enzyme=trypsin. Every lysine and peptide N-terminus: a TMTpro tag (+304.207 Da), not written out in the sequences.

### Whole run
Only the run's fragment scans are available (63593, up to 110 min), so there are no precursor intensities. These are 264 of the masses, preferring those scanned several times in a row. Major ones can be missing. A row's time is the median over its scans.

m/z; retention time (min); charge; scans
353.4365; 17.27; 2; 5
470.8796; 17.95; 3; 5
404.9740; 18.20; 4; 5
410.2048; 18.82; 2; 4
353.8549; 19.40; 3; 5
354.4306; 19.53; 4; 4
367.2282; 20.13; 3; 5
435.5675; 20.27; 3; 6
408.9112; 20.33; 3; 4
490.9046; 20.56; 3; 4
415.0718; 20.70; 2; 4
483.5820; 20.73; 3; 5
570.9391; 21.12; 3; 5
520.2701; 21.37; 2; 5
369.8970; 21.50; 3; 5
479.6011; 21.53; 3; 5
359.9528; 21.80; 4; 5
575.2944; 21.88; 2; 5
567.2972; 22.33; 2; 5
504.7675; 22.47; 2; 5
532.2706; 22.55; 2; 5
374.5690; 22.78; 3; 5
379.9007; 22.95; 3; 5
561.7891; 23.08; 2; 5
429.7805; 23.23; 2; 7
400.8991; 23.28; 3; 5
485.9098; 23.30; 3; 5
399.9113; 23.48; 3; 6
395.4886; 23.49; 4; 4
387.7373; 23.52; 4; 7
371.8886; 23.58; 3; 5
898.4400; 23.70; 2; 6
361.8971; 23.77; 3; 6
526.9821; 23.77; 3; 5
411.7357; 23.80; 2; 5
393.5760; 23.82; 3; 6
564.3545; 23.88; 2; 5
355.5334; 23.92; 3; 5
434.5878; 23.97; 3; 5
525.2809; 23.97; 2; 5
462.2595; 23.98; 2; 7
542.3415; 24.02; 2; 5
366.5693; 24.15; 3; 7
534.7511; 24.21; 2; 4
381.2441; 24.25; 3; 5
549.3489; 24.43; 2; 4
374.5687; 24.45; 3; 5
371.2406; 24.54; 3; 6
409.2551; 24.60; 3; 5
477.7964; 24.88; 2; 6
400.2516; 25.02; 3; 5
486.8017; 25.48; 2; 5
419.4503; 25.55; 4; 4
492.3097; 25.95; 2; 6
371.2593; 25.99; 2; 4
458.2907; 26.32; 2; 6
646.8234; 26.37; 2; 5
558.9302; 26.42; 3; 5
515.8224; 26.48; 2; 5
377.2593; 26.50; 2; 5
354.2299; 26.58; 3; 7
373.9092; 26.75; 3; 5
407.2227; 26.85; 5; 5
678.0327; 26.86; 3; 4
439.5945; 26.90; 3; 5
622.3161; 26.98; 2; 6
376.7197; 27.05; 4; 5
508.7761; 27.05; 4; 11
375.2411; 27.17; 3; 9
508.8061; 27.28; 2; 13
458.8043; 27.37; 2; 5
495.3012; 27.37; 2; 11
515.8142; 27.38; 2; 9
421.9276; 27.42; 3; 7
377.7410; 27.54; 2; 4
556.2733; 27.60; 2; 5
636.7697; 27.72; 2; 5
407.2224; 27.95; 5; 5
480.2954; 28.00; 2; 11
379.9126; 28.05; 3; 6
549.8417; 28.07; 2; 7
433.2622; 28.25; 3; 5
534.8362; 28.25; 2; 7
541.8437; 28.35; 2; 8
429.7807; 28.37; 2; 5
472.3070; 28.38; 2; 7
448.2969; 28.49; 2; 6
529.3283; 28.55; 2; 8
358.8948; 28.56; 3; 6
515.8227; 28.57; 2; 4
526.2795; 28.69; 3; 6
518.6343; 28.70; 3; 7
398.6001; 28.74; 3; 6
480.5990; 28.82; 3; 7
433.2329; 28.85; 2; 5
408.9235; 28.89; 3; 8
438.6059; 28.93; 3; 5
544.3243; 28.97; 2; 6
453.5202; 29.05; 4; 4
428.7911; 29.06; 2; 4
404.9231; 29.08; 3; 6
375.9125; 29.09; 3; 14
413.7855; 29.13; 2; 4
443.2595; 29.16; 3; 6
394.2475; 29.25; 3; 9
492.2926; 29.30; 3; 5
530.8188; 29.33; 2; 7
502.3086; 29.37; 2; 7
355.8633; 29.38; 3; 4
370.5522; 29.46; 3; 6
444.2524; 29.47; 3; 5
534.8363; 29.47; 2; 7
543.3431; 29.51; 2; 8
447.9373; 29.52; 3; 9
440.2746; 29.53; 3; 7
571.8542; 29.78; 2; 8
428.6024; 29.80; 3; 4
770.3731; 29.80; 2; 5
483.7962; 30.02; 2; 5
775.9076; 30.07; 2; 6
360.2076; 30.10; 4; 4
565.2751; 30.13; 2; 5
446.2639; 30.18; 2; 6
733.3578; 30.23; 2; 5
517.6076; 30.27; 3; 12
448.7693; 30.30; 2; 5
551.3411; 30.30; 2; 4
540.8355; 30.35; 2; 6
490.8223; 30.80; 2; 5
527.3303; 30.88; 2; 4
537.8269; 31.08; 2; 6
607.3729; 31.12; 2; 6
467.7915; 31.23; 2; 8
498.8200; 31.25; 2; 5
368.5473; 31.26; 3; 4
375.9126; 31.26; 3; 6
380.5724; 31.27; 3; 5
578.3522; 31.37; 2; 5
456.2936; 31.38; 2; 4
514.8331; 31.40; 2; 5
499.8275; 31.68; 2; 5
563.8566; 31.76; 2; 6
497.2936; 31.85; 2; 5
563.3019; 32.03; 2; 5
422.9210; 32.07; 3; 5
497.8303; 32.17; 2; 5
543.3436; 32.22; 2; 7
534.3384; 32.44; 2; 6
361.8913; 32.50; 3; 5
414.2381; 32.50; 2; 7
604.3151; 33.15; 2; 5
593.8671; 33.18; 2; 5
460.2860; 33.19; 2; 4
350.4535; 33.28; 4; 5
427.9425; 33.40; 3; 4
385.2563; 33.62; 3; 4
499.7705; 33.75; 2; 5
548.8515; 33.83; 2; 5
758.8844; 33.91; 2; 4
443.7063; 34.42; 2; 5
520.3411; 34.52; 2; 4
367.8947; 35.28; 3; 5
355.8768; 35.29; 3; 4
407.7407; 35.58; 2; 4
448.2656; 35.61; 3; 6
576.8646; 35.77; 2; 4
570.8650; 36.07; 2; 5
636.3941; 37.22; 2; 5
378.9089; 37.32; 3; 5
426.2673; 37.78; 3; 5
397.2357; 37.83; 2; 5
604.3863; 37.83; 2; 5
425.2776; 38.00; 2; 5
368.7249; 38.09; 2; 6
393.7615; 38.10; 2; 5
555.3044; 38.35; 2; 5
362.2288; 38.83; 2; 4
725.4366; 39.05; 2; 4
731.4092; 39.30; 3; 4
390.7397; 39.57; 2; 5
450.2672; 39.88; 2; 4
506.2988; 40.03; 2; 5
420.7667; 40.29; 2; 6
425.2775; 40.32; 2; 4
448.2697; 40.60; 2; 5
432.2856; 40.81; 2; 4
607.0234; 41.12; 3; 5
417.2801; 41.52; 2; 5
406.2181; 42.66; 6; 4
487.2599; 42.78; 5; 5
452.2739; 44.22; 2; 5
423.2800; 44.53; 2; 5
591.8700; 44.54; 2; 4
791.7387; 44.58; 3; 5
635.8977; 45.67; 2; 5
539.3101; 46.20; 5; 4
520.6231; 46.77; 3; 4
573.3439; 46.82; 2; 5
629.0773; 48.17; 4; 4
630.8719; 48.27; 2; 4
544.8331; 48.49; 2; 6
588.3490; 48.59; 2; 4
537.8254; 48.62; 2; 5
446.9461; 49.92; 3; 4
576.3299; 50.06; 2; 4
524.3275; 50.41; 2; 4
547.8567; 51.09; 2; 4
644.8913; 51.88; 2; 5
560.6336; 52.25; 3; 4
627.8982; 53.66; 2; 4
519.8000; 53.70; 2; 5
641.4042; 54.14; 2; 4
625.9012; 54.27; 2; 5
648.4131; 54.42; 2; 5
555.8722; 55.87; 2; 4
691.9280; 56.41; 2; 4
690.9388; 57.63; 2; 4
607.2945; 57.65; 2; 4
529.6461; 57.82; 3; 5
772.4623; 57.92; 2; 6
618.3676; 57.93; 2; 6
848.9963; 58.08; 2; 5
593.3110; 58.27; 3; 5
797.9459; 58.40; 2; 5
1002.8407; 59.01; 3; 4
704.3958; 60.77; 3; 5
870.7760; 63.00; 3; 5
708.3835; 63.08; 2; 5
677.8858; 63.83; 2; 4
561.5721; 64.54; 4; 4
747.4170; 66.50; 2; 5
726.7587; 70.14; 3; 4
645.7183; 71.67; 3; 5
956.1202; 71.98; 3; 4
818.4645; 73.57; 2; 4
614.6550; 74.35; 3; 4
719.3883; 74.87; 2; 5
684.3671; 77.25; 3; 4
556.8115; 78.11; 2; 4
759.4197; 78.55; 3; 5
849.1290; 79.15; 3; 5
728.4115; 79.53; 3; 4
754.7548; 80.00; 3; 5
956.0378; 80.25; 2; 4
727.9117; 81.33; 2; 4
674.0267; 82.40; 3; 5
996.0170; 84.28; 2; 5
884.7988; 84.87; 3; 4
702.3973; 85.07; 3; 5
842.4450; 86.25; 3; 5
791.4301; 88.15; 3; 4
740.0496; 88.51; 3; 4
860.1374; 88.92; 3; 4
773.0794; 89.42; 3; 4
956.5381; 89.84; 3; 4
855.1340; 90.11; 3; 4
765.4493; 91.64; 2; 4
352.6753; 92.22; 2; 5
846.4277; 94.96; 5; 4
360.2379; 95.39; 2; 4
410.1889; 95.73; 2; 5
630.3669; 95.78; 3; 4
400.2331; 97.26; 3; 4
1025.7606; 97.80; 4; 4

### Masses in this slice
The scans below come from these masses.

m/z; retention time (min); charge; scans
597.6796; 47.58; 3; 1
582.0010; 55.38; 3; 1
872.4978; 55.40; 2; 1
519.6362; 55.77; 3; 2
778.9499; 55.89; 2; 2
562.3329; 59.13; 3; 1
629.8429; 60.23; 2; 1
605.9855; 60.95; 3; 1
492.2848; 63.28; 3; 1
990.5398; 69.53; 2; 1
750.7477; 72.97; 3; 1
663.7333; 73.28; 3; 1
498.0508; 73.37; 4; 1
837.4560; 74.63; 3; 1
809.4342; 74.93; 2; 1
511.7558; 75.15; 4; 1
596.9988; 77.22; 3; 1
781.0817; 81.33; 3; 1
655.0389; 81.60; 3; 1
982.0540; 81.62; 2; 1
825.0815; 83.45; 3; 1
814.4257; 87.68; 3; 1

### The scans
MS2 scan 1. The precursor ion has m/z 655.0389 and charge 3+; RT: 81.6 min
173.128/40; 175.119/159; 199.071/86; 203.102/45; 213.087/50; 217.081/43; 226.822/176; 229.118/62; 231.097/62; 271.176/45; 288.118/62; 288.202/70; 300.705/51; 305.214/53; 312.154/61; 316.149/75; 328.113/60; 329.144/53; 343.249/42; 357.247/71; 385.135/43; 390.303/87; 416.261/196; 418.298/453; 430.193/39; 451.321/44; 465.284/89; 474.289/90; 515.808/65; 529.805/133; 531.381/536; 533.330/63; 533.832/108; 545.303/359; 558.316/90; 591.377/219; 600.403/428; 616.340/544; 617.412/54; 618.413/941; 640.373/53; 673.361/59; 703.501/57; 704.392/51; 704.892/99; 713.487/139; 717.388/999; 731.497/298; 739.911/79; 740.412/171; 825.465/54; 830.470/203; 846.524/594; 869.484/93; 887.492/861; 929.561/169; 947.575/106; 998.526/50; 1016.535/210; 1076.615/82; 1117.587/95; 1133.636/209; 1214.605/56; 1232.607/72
Candidates:
#1 ILSIDTEGLTAEQIR, secure, 99%
Explained peaks: 175.119 y1; 199.071 internal DT-18; 203.102 internal TE-28; 213.087 internal TE-18; 217.081 internal DT; 229.118 internal ID; 231.097 internal TE; 271.176 y2-17; 288.118 internal TEG; 288.202 y2; 305.214 cleaved tag; 316.149 internal SID; 329.144 internal AEQ; 390.303 a1; 416.261 y3; 418.298 b1; 430.193 internal TAEQ; 531.381 b2; 545.303 y4; 600.403 b3-18; 616.340 y5; 618.413 b3; 703.501 a4; 713.487 b4-18; 717.388 y6; 731.497 b4; 830.470 y7; 846.524 b5; 869.484 y8-18; 887.492 y8; 929.561 b6-18; 947.575 b6; 998.526 y9-18; 1016.535 y9; 1076.615 b7; 1117.587 y10; 1133.636 b8; 1214.605 y11-18; 1232.607 y11

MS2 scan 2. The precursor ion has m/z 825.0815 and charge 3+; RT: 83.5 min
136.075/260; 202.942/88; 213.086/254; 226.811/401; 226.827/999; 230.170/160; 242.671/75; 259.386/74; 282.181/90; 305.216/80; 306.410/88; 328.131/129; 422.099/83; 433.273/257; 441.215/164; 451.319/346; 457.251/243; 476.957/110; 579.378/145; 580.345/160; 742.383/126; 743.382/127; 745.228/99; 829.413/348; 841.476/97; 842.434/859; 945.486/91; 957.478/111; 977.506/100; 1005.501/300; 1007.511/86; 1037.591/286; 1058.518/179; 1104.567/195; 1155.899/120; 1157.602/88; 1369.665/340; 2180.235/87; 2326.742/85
Candidates:
#1 QFFDYVPDVTQSAVDNAPR, secure, 99%
Explained peaks: 136.075 imm. Y; 213.086 internal PD; 305.216 cleaved tag; 433.273 b1; 457.251 y4; 580.345 b2; 742.383 y7; 829.413 y8; 842.434 b4; 957.478 y9; 977.506 a5; 1005.501 b5; 1058.518 y10; 1104.567 b6; 1157.602 y11; 1369.665 y13

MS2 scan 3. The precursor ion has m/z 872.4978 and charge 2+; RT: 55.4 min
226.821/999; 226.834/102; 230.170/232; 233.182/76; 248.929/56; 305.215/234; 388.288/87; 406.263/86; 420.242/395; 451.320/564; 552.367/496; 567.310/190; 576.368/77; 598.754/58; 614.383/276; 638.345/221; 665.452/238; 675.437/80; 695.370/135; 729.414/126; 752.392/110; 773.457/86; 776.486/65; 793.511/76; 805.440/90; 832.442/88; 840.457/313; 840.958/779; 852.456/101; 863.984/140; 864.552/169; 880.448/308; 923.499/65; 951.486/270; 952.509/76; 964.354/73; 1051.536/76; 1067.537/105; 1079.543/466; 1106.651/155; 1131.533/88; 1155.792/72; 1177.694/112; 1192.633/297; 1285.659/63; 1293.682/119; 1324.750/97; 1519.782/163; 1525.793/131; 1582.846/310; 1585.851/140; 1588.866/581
Candidates:
#1 DFAGGQAQITK, secure, 99%
Explained peaks: 305.215 cleaved tag; 420.242 b1; 451.320 y1; 552.367 y2; 567.310 b2; 638.345 b3; 665.452 y3; 695.370 b4; 752.392 b5; 776.486 y4-17; 793.511 y4; 852.456 a6; 863.984 p-17^2; 864.552 y5; 880.448 b6; 951.486 b7; 1079.543 b8; 1106.651 y8; 1177.694 y9; 1192.633 b9; 1293.682 b10; 1324.750 y10

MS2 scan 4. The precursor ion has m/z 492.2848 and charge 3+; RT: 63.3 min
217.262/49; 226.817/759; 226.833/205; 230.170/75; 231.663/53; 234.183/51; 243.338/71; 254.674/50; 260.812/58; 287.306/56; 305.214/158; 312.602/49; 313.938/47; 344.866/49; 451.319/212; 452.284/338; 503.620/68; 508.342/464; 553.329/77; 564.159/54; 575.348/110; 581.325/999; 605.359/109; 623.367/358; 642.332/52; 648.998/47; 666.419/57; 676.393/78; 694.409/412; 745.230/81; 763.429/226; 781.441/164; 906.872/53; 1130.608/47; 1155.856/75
Candidates:
#1 FEISADGK, secure, 99%
Explained peaks: 254.674 y2^2; 305.214 cleaved tag; 451.319 y1; 452.284 b1; 508.342 y2; 553.329 a2; 581.325 b2; 605.359 y3-18; 623.367 y3; 666.419 a3; 676.393 b3-18; 694.409 b3; 763.429 b4-18; 781.441 b4

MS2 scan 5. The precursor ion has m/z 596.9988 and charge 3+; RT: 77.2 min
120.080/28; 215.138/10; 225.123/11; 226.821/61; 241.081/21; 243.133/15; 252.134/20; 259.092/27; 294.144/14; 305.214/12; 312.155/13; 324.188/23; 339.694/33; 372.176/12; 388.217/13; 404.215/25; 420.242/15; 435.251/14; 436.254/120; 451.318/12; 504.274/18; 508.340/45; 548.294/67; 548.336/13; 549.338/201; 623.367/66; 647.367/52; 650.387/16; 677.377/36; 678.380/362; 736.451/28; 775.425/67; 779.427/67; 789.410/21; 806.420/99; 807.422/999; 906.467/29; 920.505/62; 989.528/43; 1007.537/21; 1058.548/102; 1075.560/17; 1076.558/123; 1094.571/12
Candidates:
#1 DQVQMFLDGK, probable, 90%
Explained peaks: 120.080 imm. F; 305.214 cleaved tag; 420.242 b1; 451.318 y1; 508.340 y2; 548.294 b2; 623.367 y3; 647.367 b3; 736.451 y4; 775.425 b4; 906.467 b5

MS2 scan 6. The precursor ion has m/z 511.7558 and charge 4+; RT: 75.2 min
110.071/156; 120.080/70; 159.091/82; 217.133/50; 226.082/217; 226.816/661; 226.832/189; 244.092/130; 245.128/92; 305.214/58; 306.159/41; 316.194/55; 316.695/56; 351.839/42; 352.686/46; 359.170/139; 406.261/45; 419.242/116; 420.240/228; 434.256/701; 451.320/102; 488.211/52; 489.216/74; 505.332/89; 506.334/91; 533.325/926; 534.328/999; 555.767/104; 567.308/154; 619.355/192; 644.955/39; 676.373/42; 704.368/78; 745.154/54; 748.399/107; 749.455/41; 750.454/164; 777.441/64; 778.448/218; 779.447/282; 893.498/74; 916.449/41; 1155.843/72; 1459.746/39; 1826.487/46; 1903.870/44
Candidates:
#1 DFHPDHGWESLLMR, secure, 99%
Explained peaks: 110.071 imm. H; 120.080 imm. F; 159.091 imm. W; 305.214 cleaved tag; 306.159 y2; 351.839 b6^3; 352.686 b3^2; 419.242 y3; 420.240 b1; 555.767 b7^2; 567.308 b2; 619.355 y5; 676.373 a3; 704.368 b3; 748.399 y6; 916.449 b5

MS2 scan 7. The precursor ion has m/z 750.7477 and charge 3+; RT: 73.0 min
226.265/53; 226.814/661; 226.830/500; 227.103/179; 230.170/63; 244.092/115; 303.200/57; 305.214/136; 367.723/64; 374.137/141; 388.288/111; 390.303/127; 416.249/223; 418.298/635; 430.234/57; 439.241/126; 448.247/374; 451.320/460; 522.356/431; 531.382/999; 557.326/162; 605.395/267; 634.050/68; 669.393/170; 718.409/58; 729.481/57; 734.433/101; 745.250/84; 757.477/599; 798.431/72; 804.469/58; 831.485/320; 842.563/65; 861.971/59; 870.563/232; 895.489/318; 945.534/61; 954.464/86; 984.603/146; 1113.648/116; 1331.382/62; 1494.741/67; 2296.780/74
Candidates:
#1 ILPELNEQNPEM[Oxidation]AK, secure, 99%
Explained peaks: 227.103 internal PE; 244.092 internal NE; 305.214 cleaved tag; 374.137 internal PEM[Oxidation]; 390.303 a1; 416.249 y5-64^2; 418.298 b1; 439.241 y5-18^2; 448.247 y5^2; 451.320 y1; 522.356 y2; 531.382 b2; 605.395 y3-64; 669.393 y3; 729.481 a4; 734.433 y4-64; 757.477 b4; 798.431 y4; 831.485 y5-64; 842.563 a5; 870.563 b5; 895.489 y5; 945.534 y6-64; 984.603 b6; 1113.648 b7

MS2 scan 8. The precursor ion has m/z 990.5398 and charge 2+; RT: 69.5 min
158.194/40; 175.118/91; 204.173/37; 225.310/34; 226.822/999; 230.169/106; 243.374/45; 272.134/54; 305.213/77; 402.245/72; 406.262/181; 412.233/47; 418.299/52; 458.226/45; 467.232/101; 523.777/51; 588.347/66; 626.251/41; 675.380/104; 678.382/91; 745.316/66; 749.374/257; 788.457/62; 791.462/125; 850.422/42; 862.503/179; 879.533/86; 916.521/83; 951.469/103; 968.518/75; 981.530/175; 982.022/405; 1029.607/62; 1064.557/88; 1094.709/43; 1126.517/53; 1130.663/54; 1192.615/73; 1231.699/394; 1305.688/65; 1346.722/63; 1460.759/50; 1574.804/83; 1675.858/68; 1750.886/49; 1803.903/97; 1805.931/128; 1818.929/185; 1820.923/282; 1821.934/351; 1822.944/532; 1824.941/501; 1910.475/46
Candidates:
#1 TNNDTTLQLSSVLNR, secure, 99%
Explained peaks: 175.118 y1; 272.134 y2-17; 305.213 cleaved tag; 402.245 y3; 406.262 b1; 588.347 y5; 675.380 y6; 749.374 b4; 788.457 y7; 850.422 b5; 916.521 y8; 951.469 b6; 981.530 p-18^2; 982.022 p-17^2; 1029.607 y9; 1064.557 b7; 1130.663 y10; 1192.615 b8; 1231.699 y11; 1305.688 b9; 1346.722 y12; 1460.759 y13; 1574.804 y14; 1805.931 b14

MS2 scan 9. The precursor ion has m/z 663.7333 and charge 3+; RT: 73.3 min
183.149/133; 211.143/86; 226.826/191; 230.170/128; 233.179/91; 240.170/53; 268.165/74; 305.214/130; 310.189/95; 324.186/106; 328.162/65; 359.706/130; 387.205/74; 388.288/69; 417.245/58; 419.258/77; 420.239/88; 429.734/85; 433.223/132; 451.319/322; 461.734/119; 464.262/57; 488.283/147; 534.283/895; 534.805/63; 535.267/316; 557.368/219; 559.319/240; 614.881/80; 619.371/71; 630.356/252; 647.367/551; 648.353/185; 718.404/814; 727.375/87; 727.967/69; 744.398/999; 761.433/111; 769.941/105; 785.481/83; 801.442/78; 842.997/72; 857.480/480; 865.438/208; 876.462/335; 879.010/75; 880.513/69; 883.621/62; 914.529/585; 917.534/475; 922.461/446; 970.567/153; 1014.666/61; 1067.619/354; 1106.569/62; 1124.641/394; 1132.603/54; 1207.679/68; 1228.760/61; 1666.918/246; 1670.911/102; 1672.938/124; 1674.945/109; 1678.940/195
Candidates:
#1 DDIIDVMKK, secure, 99%
Explained peaks: 305.214 cleaved tag; 420.239 b1; 451.319 y1; 535.267 b2; 557.368 y4^2; 614.881 y5^2; 648.353 b3; 727.967 y7^2; 761.433 b4; 769.941 b8^2; 785.481 y8^2; 876.462 b5; 883.621 y2; 1014.666 y3; 1106.569 b7; 1228.760 y5
Probably mixed in: NDIAM[Oxidation]GPLINAAALER [z=3] - 417.245 y3; 488.283 y4; 534.283 b2; 559.319 y5; 630.356 y6; 647.367 b3; 718.404 b4; 744.398 y7; 857.480 y8; 865.438 b5; 922.461 b6; 970.567 y9; 1067.619 y10; 1124.641 y11; 1132.603 b8

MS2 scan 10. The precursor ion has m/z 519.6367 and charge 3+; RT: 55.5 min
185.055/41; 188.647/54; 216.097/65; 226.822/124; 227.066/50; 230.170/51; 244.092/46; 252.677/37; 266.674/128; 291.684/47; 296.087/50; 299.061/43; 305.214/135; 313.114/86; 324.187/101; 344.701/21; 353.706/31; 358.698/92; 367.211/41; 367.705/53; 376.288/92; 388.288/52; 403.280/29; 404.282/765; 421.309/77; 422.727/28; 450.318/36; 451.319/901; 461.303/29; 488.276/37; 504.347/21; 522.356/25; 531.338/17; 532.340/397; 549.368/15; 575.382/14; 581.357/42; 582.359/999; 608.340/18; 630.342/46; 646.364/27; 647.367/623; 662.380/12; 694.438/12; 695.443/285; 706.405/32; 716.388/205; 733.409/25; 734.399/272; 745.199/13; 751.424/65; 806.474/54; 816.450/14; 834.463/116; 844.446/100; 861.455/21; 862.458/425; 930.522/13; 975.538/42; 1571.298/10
Candidates:
#1 VQDSQLMK, secure, 99%
Explained peaks: 216.097 internal SQ; 244.092 internal QD; 291.684 y2^2; 305.214 cleaved tag; 376.288 a1; 404.282 b1; 451.319 y1; 504.347 a2; 532.340 b2; 582.359 y2; 630.342 b3-17; 647.367 b3; 695.443 y3; 706.405 a4; 716.388 b4-18; 734.399 b4; 806.474 y4-17; 834.463 a5; 844.446 b5-18; 862.458 b5; 975.538 b6

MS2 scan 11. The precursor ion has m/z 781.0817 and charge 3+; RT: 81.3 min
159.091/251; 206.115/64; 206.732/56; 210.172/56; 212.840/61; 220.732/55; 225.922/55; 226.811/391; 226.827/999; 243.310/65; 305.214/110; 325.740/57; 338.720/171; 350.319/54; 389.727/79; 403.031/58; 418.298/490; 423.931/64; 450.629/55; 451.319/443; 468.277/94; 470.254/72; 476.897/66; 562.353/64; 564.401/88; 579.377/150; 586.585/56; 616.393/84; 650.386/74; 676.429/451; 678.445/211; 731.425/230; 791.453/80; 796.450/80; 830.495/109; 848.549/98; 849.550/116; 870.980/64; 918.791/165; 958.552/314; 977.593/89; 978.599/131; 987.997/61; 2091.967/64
Candidates:
#1 IPTDVQWFDGSDPQK, secure, 99%
Explained peaks: 159.091 imm. W; 305.214 cleaved tag; 338.720 y3^2; 418.298 b1; 451.319 y1; 562.353 y2-17; 579.377 y2; 616.393 b3; 676.429 y3; 731.425 b4; 791.453 y4; 830.495 b5; 958.552 b6

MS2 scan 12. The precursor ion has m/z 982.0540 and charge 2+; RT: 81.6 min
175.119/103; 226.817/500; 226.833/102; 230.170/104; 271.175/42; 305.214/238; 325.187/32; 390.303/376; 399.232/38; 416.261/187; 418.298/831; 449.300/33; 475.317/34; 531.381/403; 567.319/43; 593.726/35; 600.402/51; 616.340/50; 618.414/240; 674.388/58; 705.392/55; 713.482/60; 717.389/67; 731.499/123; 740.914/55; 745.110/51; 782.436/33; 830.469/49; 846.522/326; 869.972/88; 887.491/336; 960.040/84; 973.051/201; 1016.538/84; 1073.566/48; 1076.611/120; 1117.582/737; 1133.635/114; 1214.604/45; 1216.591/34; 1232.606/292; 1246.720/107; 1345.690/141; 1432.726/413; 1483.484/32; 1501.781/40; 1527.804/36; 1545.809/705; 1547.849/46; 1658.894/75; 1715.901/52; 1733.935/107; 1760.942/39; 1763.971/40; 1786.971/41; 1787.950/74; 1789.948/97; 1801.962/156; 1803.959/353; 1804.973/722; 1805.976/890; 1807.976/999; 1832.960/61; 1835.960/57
The same neutral mass as scan 1, at another charge and at about the same time. The peaks in common include that scan's y3, y5, y6, y7, y8, y9, y10 and y11.
Candidates:
#1 ILSIDTEGLTAEQIR, secure, 99%
Explained peaks: 175.119 y1; 271.175 y2-17; 305.214 cleaved tag; 390.303 a1; 399.232 y3-17; 416.261 y3; 418.298 b1; 531.381 b2; 600.402 b3-18; 616.340 y5; 618.414 b3; 713.482 b4-18; 717.389 y6; 731.499 b4; 830.469 y7; 846.522 b5; 887.491 y8; 973.051 p-18^2; 1016.538 y9; 1076.611 b7; 1117.582 y10; 1133.635 b8; 1214.604 y11-18; 1232.606 y11; 1246.720 b9; 1345.690 y12; 1432.726 y13; 1527.804 y14-18; 1545.809 y14; 1547.849 b12

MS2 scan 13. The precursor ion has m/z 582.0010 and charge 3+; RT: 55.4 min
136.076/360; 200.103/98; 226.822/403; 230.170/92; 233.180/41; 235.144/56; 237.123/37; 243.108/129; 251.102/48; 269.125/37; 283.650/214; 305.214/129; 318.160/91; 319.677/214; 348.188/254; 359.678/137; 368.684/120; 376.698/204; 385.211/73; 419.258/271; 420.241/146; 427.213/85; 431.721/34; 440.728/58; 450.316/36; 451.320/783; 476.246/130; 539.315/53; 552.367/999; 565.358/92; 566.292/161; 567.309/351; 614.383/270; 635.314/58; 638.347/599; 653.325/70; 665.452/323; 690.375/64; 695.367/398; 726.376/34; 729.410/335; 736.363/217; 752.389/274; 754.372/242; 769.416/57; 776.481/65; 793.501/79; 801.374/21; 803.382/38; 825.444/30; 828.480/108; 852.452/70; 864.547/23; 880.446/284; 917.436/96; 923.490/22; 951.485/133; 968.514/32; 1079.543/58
The same neutral mass as scan 3, at another charge and at about the same time. The peaks in common include that scan's b5, b6, b7, b8, y1, y2, y3 and y5.
Candidates:
#1 DFAGGQAQITK, secure, 99%
Explained peaks: 200.103 internal QA; 243.108 internal GGQ; 305.214 cleaved tag; 420.241 b1; 451.320 y1; 539.315 a2; 552.367 y2; 567.309 b2; 638.347 b3; 665.452 y3; 695.367 b4; 752.389 b5; 776.481 y4-17; 852.452 a6; 864.547 y5; 880.446 b6; 923.490 a7; 951.485 b7; 1079.543 b8
Probably mixed in: NM[Oxidation]STYVDYK [z=3] - 566.292 b2; 614.383 y2; 653.325 b3; 729.410 y3; 754.372 b4; 828.480 y4; 917.436 b5

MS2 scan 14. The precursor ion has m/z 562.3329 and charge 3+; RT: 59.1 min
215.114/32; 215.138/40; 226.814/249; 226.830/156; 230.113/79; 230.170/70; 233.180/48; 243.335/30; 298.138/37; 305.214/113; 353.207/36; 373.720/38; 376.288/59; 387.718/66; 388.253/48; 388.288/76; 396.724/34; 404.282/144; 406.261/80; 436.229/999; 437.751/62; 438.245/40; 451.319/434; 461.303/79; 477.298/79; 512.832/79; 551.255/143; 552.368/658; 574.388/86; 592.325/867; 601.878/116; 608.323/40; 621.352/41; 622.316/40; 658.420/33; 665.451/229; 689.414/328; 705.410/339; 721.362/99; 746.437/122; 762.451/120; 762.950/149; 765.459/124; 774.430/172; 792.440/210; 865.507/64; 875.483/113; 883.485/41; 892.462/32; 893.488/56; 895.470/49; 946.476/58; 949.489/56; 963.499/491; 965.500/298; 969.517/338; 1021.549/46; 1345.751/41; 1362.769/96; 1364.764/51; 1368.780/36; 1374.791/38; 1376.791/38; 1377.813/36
Candidates: unidentified

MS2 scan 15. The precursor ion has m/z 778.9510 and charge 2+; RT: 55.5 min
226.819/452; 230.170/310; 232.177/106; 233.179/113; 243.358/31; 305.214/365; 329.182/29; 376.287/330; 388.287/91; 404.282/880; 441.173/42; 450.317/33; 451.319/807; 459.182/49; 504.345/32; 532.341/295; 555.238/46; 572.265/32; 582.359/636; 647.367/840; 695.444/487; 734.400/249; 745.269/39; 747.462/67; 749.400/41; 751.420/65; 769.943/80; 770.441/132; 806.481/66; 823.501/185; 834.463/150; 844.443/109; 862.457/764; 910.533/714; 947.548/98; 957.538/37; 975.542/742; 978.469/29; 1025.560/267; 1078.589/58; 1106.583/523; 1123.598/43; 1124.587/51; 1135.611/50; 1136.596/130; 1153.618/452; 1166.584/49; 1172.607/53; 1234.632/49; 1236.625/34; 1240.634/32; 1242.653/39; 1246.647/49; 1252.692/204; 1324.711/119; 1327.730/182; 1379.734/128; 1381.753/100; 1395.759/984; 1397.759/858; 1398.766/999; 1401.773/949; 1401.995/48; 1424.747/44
Same neutral mass as scan 10, in a different charge state and at about the same time. Recurring here: scan 10's b2, b3, b4, b5, b6, y1, y2 and y3.
Candidates:
#1 VQDSQLMK, secure, 99%
Explained peaks: 305.214 cleaved tag; 329.182 internal SQL; 376.287 a1; 404.282 b1; 451.319 y1; 459.182 internal QDSQ; 504.345 a2; 532.341 b2; 582.359 y2; 647.367 b3; 695.444 y3; 734.400 b4; 769.943 p-18^2; 770.441 p-17^2; 806.481 y4-17; 823.501 y4; 834.463 a5; 844.443 b5-18; 862.457 b5; 910.533 y5; 947.548 a6; 957.538 b6-18; 975.542 b6; 1025.560 y6; 1078.589 a7; 1106.583 b7; 1135.611 y7-18; 1136.596 y7-17; 1153.618 y7

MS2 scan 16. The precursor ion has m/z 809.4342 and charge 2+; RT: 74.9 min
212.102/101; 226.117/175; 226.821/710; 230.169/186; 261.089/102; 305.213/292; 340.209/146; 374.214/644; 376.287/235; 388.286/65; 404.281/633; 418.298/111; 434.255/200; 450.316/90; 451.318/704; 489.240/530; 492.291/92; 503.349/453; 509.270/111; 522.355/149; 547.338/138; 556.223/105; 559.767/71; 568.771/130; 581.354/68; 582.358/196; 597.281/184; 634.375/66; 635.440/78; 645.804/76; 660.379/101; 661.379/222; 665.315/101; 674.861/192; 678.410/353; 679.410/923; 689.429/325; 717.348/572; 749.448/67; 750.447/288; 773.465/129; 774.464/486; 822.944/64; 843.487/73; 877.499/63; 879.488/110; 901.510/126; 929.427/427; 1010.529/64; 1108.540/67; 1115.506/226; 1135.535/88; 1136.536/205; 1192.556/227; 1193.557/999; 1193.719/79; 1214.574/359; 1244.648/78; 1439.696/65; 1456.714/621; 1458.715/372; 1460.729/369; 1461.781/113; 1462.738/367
Candidates:
#1 VVWPDLDDAQR, secure, 99%
Explained peaks: 305.213 cleaved tag; 374.214 y3; 376.287 a1; 404.281 b1; 489.240 y4; 503.349 b2; 556.223 internal PDLDD; 689.429 b3; 717.348 y6; 901.510 b5; 929.427 y8; 1115.506 y9; 1214.574 y10; 1244.648 b8

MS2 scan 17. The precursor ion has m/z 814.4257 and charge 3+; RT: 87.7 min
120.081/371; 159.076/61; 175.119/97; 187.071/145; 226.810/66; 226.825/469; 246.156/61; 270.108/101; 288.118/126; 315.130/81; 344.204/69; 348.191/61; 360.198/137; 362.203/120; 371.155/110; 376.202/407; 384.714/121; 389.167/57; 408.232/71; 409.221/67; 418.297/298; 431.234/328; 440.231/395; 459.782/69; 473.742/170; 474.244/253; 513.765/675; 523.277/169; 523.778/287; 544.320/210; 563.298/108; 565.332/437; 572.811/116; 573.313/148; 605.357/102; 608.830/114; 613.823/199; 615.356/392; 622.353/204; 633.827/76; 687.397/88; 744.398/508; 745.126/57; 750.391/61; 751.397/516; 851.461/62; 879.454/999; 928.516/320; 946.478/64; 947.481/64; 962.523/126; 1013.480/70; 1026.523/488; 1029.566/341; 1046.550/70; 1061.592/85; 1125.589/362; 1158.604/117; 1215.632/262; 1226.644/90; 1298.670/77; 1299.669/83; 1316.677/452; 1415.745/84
Candidates:
#1 LM[Oxidation]GEQFVTGETIAEALANAR, secure, 99%
Explained peaks: 120.081 imm. F; 159.076 internal TG; 175.119 y1; 187.071 internal GE; 246.156 y2; 270.108 internal TGE-18; 288.118 internal TGE; 315.130 internal GEQ; 348.191 internal FVT; 360.198 y3; 389.167 internal TGET; 418.297 b1; 431.234 y4; 544.320 y5; 565.332 b2; 615.356 y6; 622.353 b3; 687.397 b4-64; 744.398 y7; 751.397 b4; 851.461 a5; 879.454 b5; 928.516 y9; 962.523 b6-64; 1026.523 b6; 1029.566 y10; 1061.592 b7-64; 1125.589 b7; 1158.604 y11; 1215.632 y12; 1226.644 b8; 1298.670 y13-18; 1299.669 y13-18 13C; 1316.677 y13; 1415.745 y14

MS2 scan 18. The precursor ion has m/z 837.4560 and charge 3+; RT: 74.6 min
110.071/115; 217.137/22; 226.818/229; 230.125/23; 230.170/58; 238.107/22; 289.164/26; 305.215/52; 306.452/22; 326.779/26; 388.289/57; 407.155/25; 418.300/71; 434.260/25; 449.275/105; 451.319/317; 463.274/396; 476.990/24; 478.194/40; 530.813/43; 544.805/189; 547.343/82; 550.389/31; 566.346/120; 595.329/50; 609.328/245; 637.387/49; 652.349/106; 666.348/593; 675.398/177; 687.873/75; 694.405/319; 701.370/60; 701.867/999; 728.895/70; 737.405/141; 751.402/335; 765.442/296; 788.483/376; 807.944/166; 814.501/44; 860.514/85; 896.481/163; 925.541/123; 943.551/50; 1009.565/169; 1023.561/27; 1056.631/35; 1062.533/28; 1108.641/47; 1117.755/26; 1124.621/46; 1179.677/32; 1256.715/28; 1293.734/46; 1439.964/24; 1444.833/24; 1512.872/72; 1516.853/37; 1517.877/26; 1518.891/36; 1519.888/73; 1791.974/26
Candidates:
#1 ELQLHYENAVLMAGADK, secure, 99%
Explained peaks: 110.071 imm. H; 305.215 cleaved tag; 407.155 internal YEN; 434.260 b1; 451.319 y1; 463.274 b5^2; 478.194 internal YENA; 544.805 b6^2; 547.343 b2; 566.346 y2; 609.328 b7^2; 637.387 y3; 666.348 b8^2; 675.398 b3; 694.405 y4; 701.867 b9^2; 751.402 b10^2; 765.442 y5; 788.483 b4; 807.944 b11^2; 896.481 y6; 925.541 b5; 1009.565 y7; 1108.641 y8; 1179.677 y9

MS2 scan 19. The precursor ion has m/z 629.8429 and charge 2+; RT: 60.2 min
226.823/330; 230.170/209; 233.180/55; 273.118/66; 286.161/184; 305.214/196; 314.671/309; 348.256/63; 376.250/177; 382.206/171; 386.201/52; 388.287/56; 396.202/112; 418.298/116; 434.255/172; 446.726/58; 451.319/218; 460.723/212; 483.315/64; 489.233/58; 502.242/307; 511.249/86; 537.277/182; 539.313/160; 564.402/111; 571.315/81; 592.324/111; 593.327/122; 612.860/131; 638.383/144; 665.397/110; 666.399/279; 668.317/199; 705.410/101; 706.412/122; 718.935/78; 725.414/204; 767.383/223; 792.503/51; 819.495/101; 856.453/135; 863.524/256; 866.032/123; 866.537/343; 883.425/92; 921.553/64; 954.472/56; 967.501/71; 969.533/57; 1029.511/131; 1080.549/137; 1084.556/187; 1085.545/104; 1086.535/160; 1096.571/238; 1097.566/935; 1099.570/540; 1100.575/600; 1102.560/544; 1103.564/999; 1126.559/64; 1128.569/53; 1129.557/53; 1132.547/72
Candidates:
#1 AYVSMIDR, probable, 90%
Explained peaks: 273.118 y2-17; 305.214 cleaved tag; 348.256 a1; 376.250 b1; 386.201 y3-17; 539.313 b2; 638.383 b3; 725.414 b4; 856.453 b5; 883.425 y7; 969.533 b6; 1084.556 b7
Probably mixed in: EHGYETVVMGASFR [z=3] - 537.277 y5; 571.315 b2; 668.317 y6; 767.383 y7; 967.501 y9

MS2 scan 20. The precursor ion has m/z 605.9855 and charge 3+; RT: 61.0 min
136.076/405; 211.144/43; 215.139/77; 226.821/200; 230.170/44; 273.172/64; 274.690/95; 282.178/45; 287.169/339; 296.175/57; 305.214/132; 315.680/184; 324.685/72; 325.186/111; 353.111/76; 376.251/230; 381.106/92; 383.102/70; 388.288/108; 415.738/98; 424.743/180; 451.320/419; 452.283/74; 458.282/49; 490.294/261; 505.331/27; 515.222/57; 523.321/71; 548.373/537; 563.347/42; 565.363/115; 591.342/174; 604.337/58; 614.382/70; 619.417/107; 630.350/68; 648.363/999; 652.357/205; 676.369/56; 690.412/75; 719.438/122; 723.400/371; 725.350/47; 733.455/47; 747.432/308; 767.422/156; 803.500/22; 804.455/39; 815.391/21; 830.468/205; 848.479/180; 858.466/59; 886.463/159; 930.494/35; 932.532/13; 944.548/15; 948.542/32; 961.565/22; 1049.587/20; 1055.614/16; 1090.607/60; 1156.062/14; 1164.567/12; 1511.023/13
Candidates:
#1 FAEAYYN[Deamidated]SNK, probable, 95%
Explained peaks: 136.076 imm. Y; 305.214 cleaved tag; 451.320 y1; 452.283 b1; 523.321 b2; 565.363 y2; 652.357 b3; 723.400 b4; 767.422 y4; 858.466 a5; 886.463 b5

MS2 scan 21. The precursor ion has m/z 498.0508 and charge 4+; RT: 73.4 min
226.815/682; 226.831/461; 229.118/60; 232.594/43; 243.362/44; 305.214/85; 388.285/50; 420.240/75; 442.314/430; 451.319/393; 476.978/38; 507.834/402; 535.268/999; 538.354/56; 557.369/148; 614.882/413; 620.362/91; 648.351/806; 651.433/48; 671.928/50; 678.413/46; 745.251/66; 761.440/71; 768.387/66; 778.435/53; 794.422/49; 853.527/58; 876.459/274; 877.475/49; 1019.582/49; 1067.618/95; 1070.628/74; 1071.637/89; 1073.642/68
The same neutral mass as scan 9, at another charge and at about the same time. The peaks in common include that scan's b1, b2, b3, b4, b5, y1, y4^2 and y5^2.
Candidates:
#1 DDIIDVMKK, secure, 99%
Explained peaks: 229.118 internal DI; 305.214 cleaved tag; 420.240 b1; 442.314 y2^2; 451.319 y1; 507.834 y3^2; 535.268 b2; 557.369 y4^2; 614.882 y5^2; 620.362 a3; 648.351 b3; 761.440 b4; 876.459 b5

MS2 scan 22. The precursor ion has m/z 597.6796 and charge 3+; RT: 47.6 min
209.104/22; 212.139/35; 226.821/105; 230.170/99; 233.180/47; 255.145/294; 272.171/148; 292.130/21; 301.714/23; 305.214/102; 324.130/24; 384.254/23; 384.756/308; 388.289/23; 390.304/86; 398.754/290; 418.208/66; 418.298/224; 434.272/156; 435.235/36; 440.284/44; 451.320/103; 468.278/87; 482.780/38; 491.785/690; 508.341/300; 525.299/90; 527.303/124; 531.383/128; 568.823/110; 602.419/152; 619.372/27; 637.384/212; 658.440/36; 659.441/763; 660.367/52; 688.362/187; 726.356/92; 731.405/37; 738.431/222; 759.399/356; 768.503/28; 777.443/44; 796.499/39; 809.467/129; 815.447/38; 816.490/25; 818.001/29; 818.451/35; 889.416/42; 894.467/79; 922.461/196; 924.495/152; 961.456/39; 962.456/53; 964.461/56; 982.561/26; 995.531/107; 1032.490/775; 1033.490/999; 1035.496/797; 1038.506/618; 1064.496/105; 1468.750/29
Candidates:
#1 IIAGHADATEGK, secure, 99%
Explained peaks: 305.214 cleaved tag; 324.130 internal HAD; 390.304 a1; 398.754 b5^2; 418.298 b1; 434.272 b6^2; 451.320 y1; 482.780 b7-18^2; 491.785 b7^2; 508.341 y2; 527.303 b8^2; 531.383 b2; 568.823 b9-18^2; 602.419 b3; 619.372 y3-18; 637.384 y3; 659.441 b4; 738.431 y4; 768.503 a5; 796.499 b5; 809.467 y5; 924.495 y6; 982.561 b7; 995.531 y7
Probably mixed in: YGYAYPR [z=2] - 272.171 y2; 435.235 y3; 525.299 b2; 688.362 b3; 726.356 y6; 759.399 b4; 922.461 b5

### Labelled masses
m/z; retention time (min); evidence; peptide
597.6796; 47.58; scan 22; IIAGHADATEGK
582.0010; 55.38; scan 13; DFAGGQAQITK
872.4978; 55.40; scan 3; DFAGGQAQITK
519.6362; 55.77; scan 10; VQDSQLMK
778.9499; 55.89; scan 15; VQDSQLMK
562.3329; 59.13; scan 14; no label
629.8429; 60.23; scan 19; AYVSMIDR
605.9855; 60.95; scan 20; FAEAYYN[Deamidated]SNK
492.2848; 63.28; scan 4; FEISADGK
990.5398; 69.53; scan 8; TNNDTTLQLSSVLNR
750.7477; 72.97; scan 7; ILPELNEQNPEM[Oxidation]AK
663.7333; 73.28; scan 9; DDIIDVMKK
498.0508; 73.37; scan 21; DDIIDVMKK
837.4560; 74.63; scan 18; ELQLHYENAVLMAGADK
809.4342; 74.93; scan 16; VVWPDLDDAQR
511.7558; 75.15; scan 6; DFHPDHGWESLLMR
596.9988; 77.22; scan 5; DQVQMFLDGK
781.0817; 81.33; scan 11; IPTDVQWFDGSDPQK
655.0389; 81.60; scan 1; ILSIDTEGLTAEQIR
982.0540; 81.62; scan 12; ILSIDTEGLTAEQIR
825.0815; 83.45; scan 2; QFFDYVPDVTQSAVDNAPR
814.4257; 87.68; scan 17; LM[Oxidation]GEQFVTGETIAEALANAR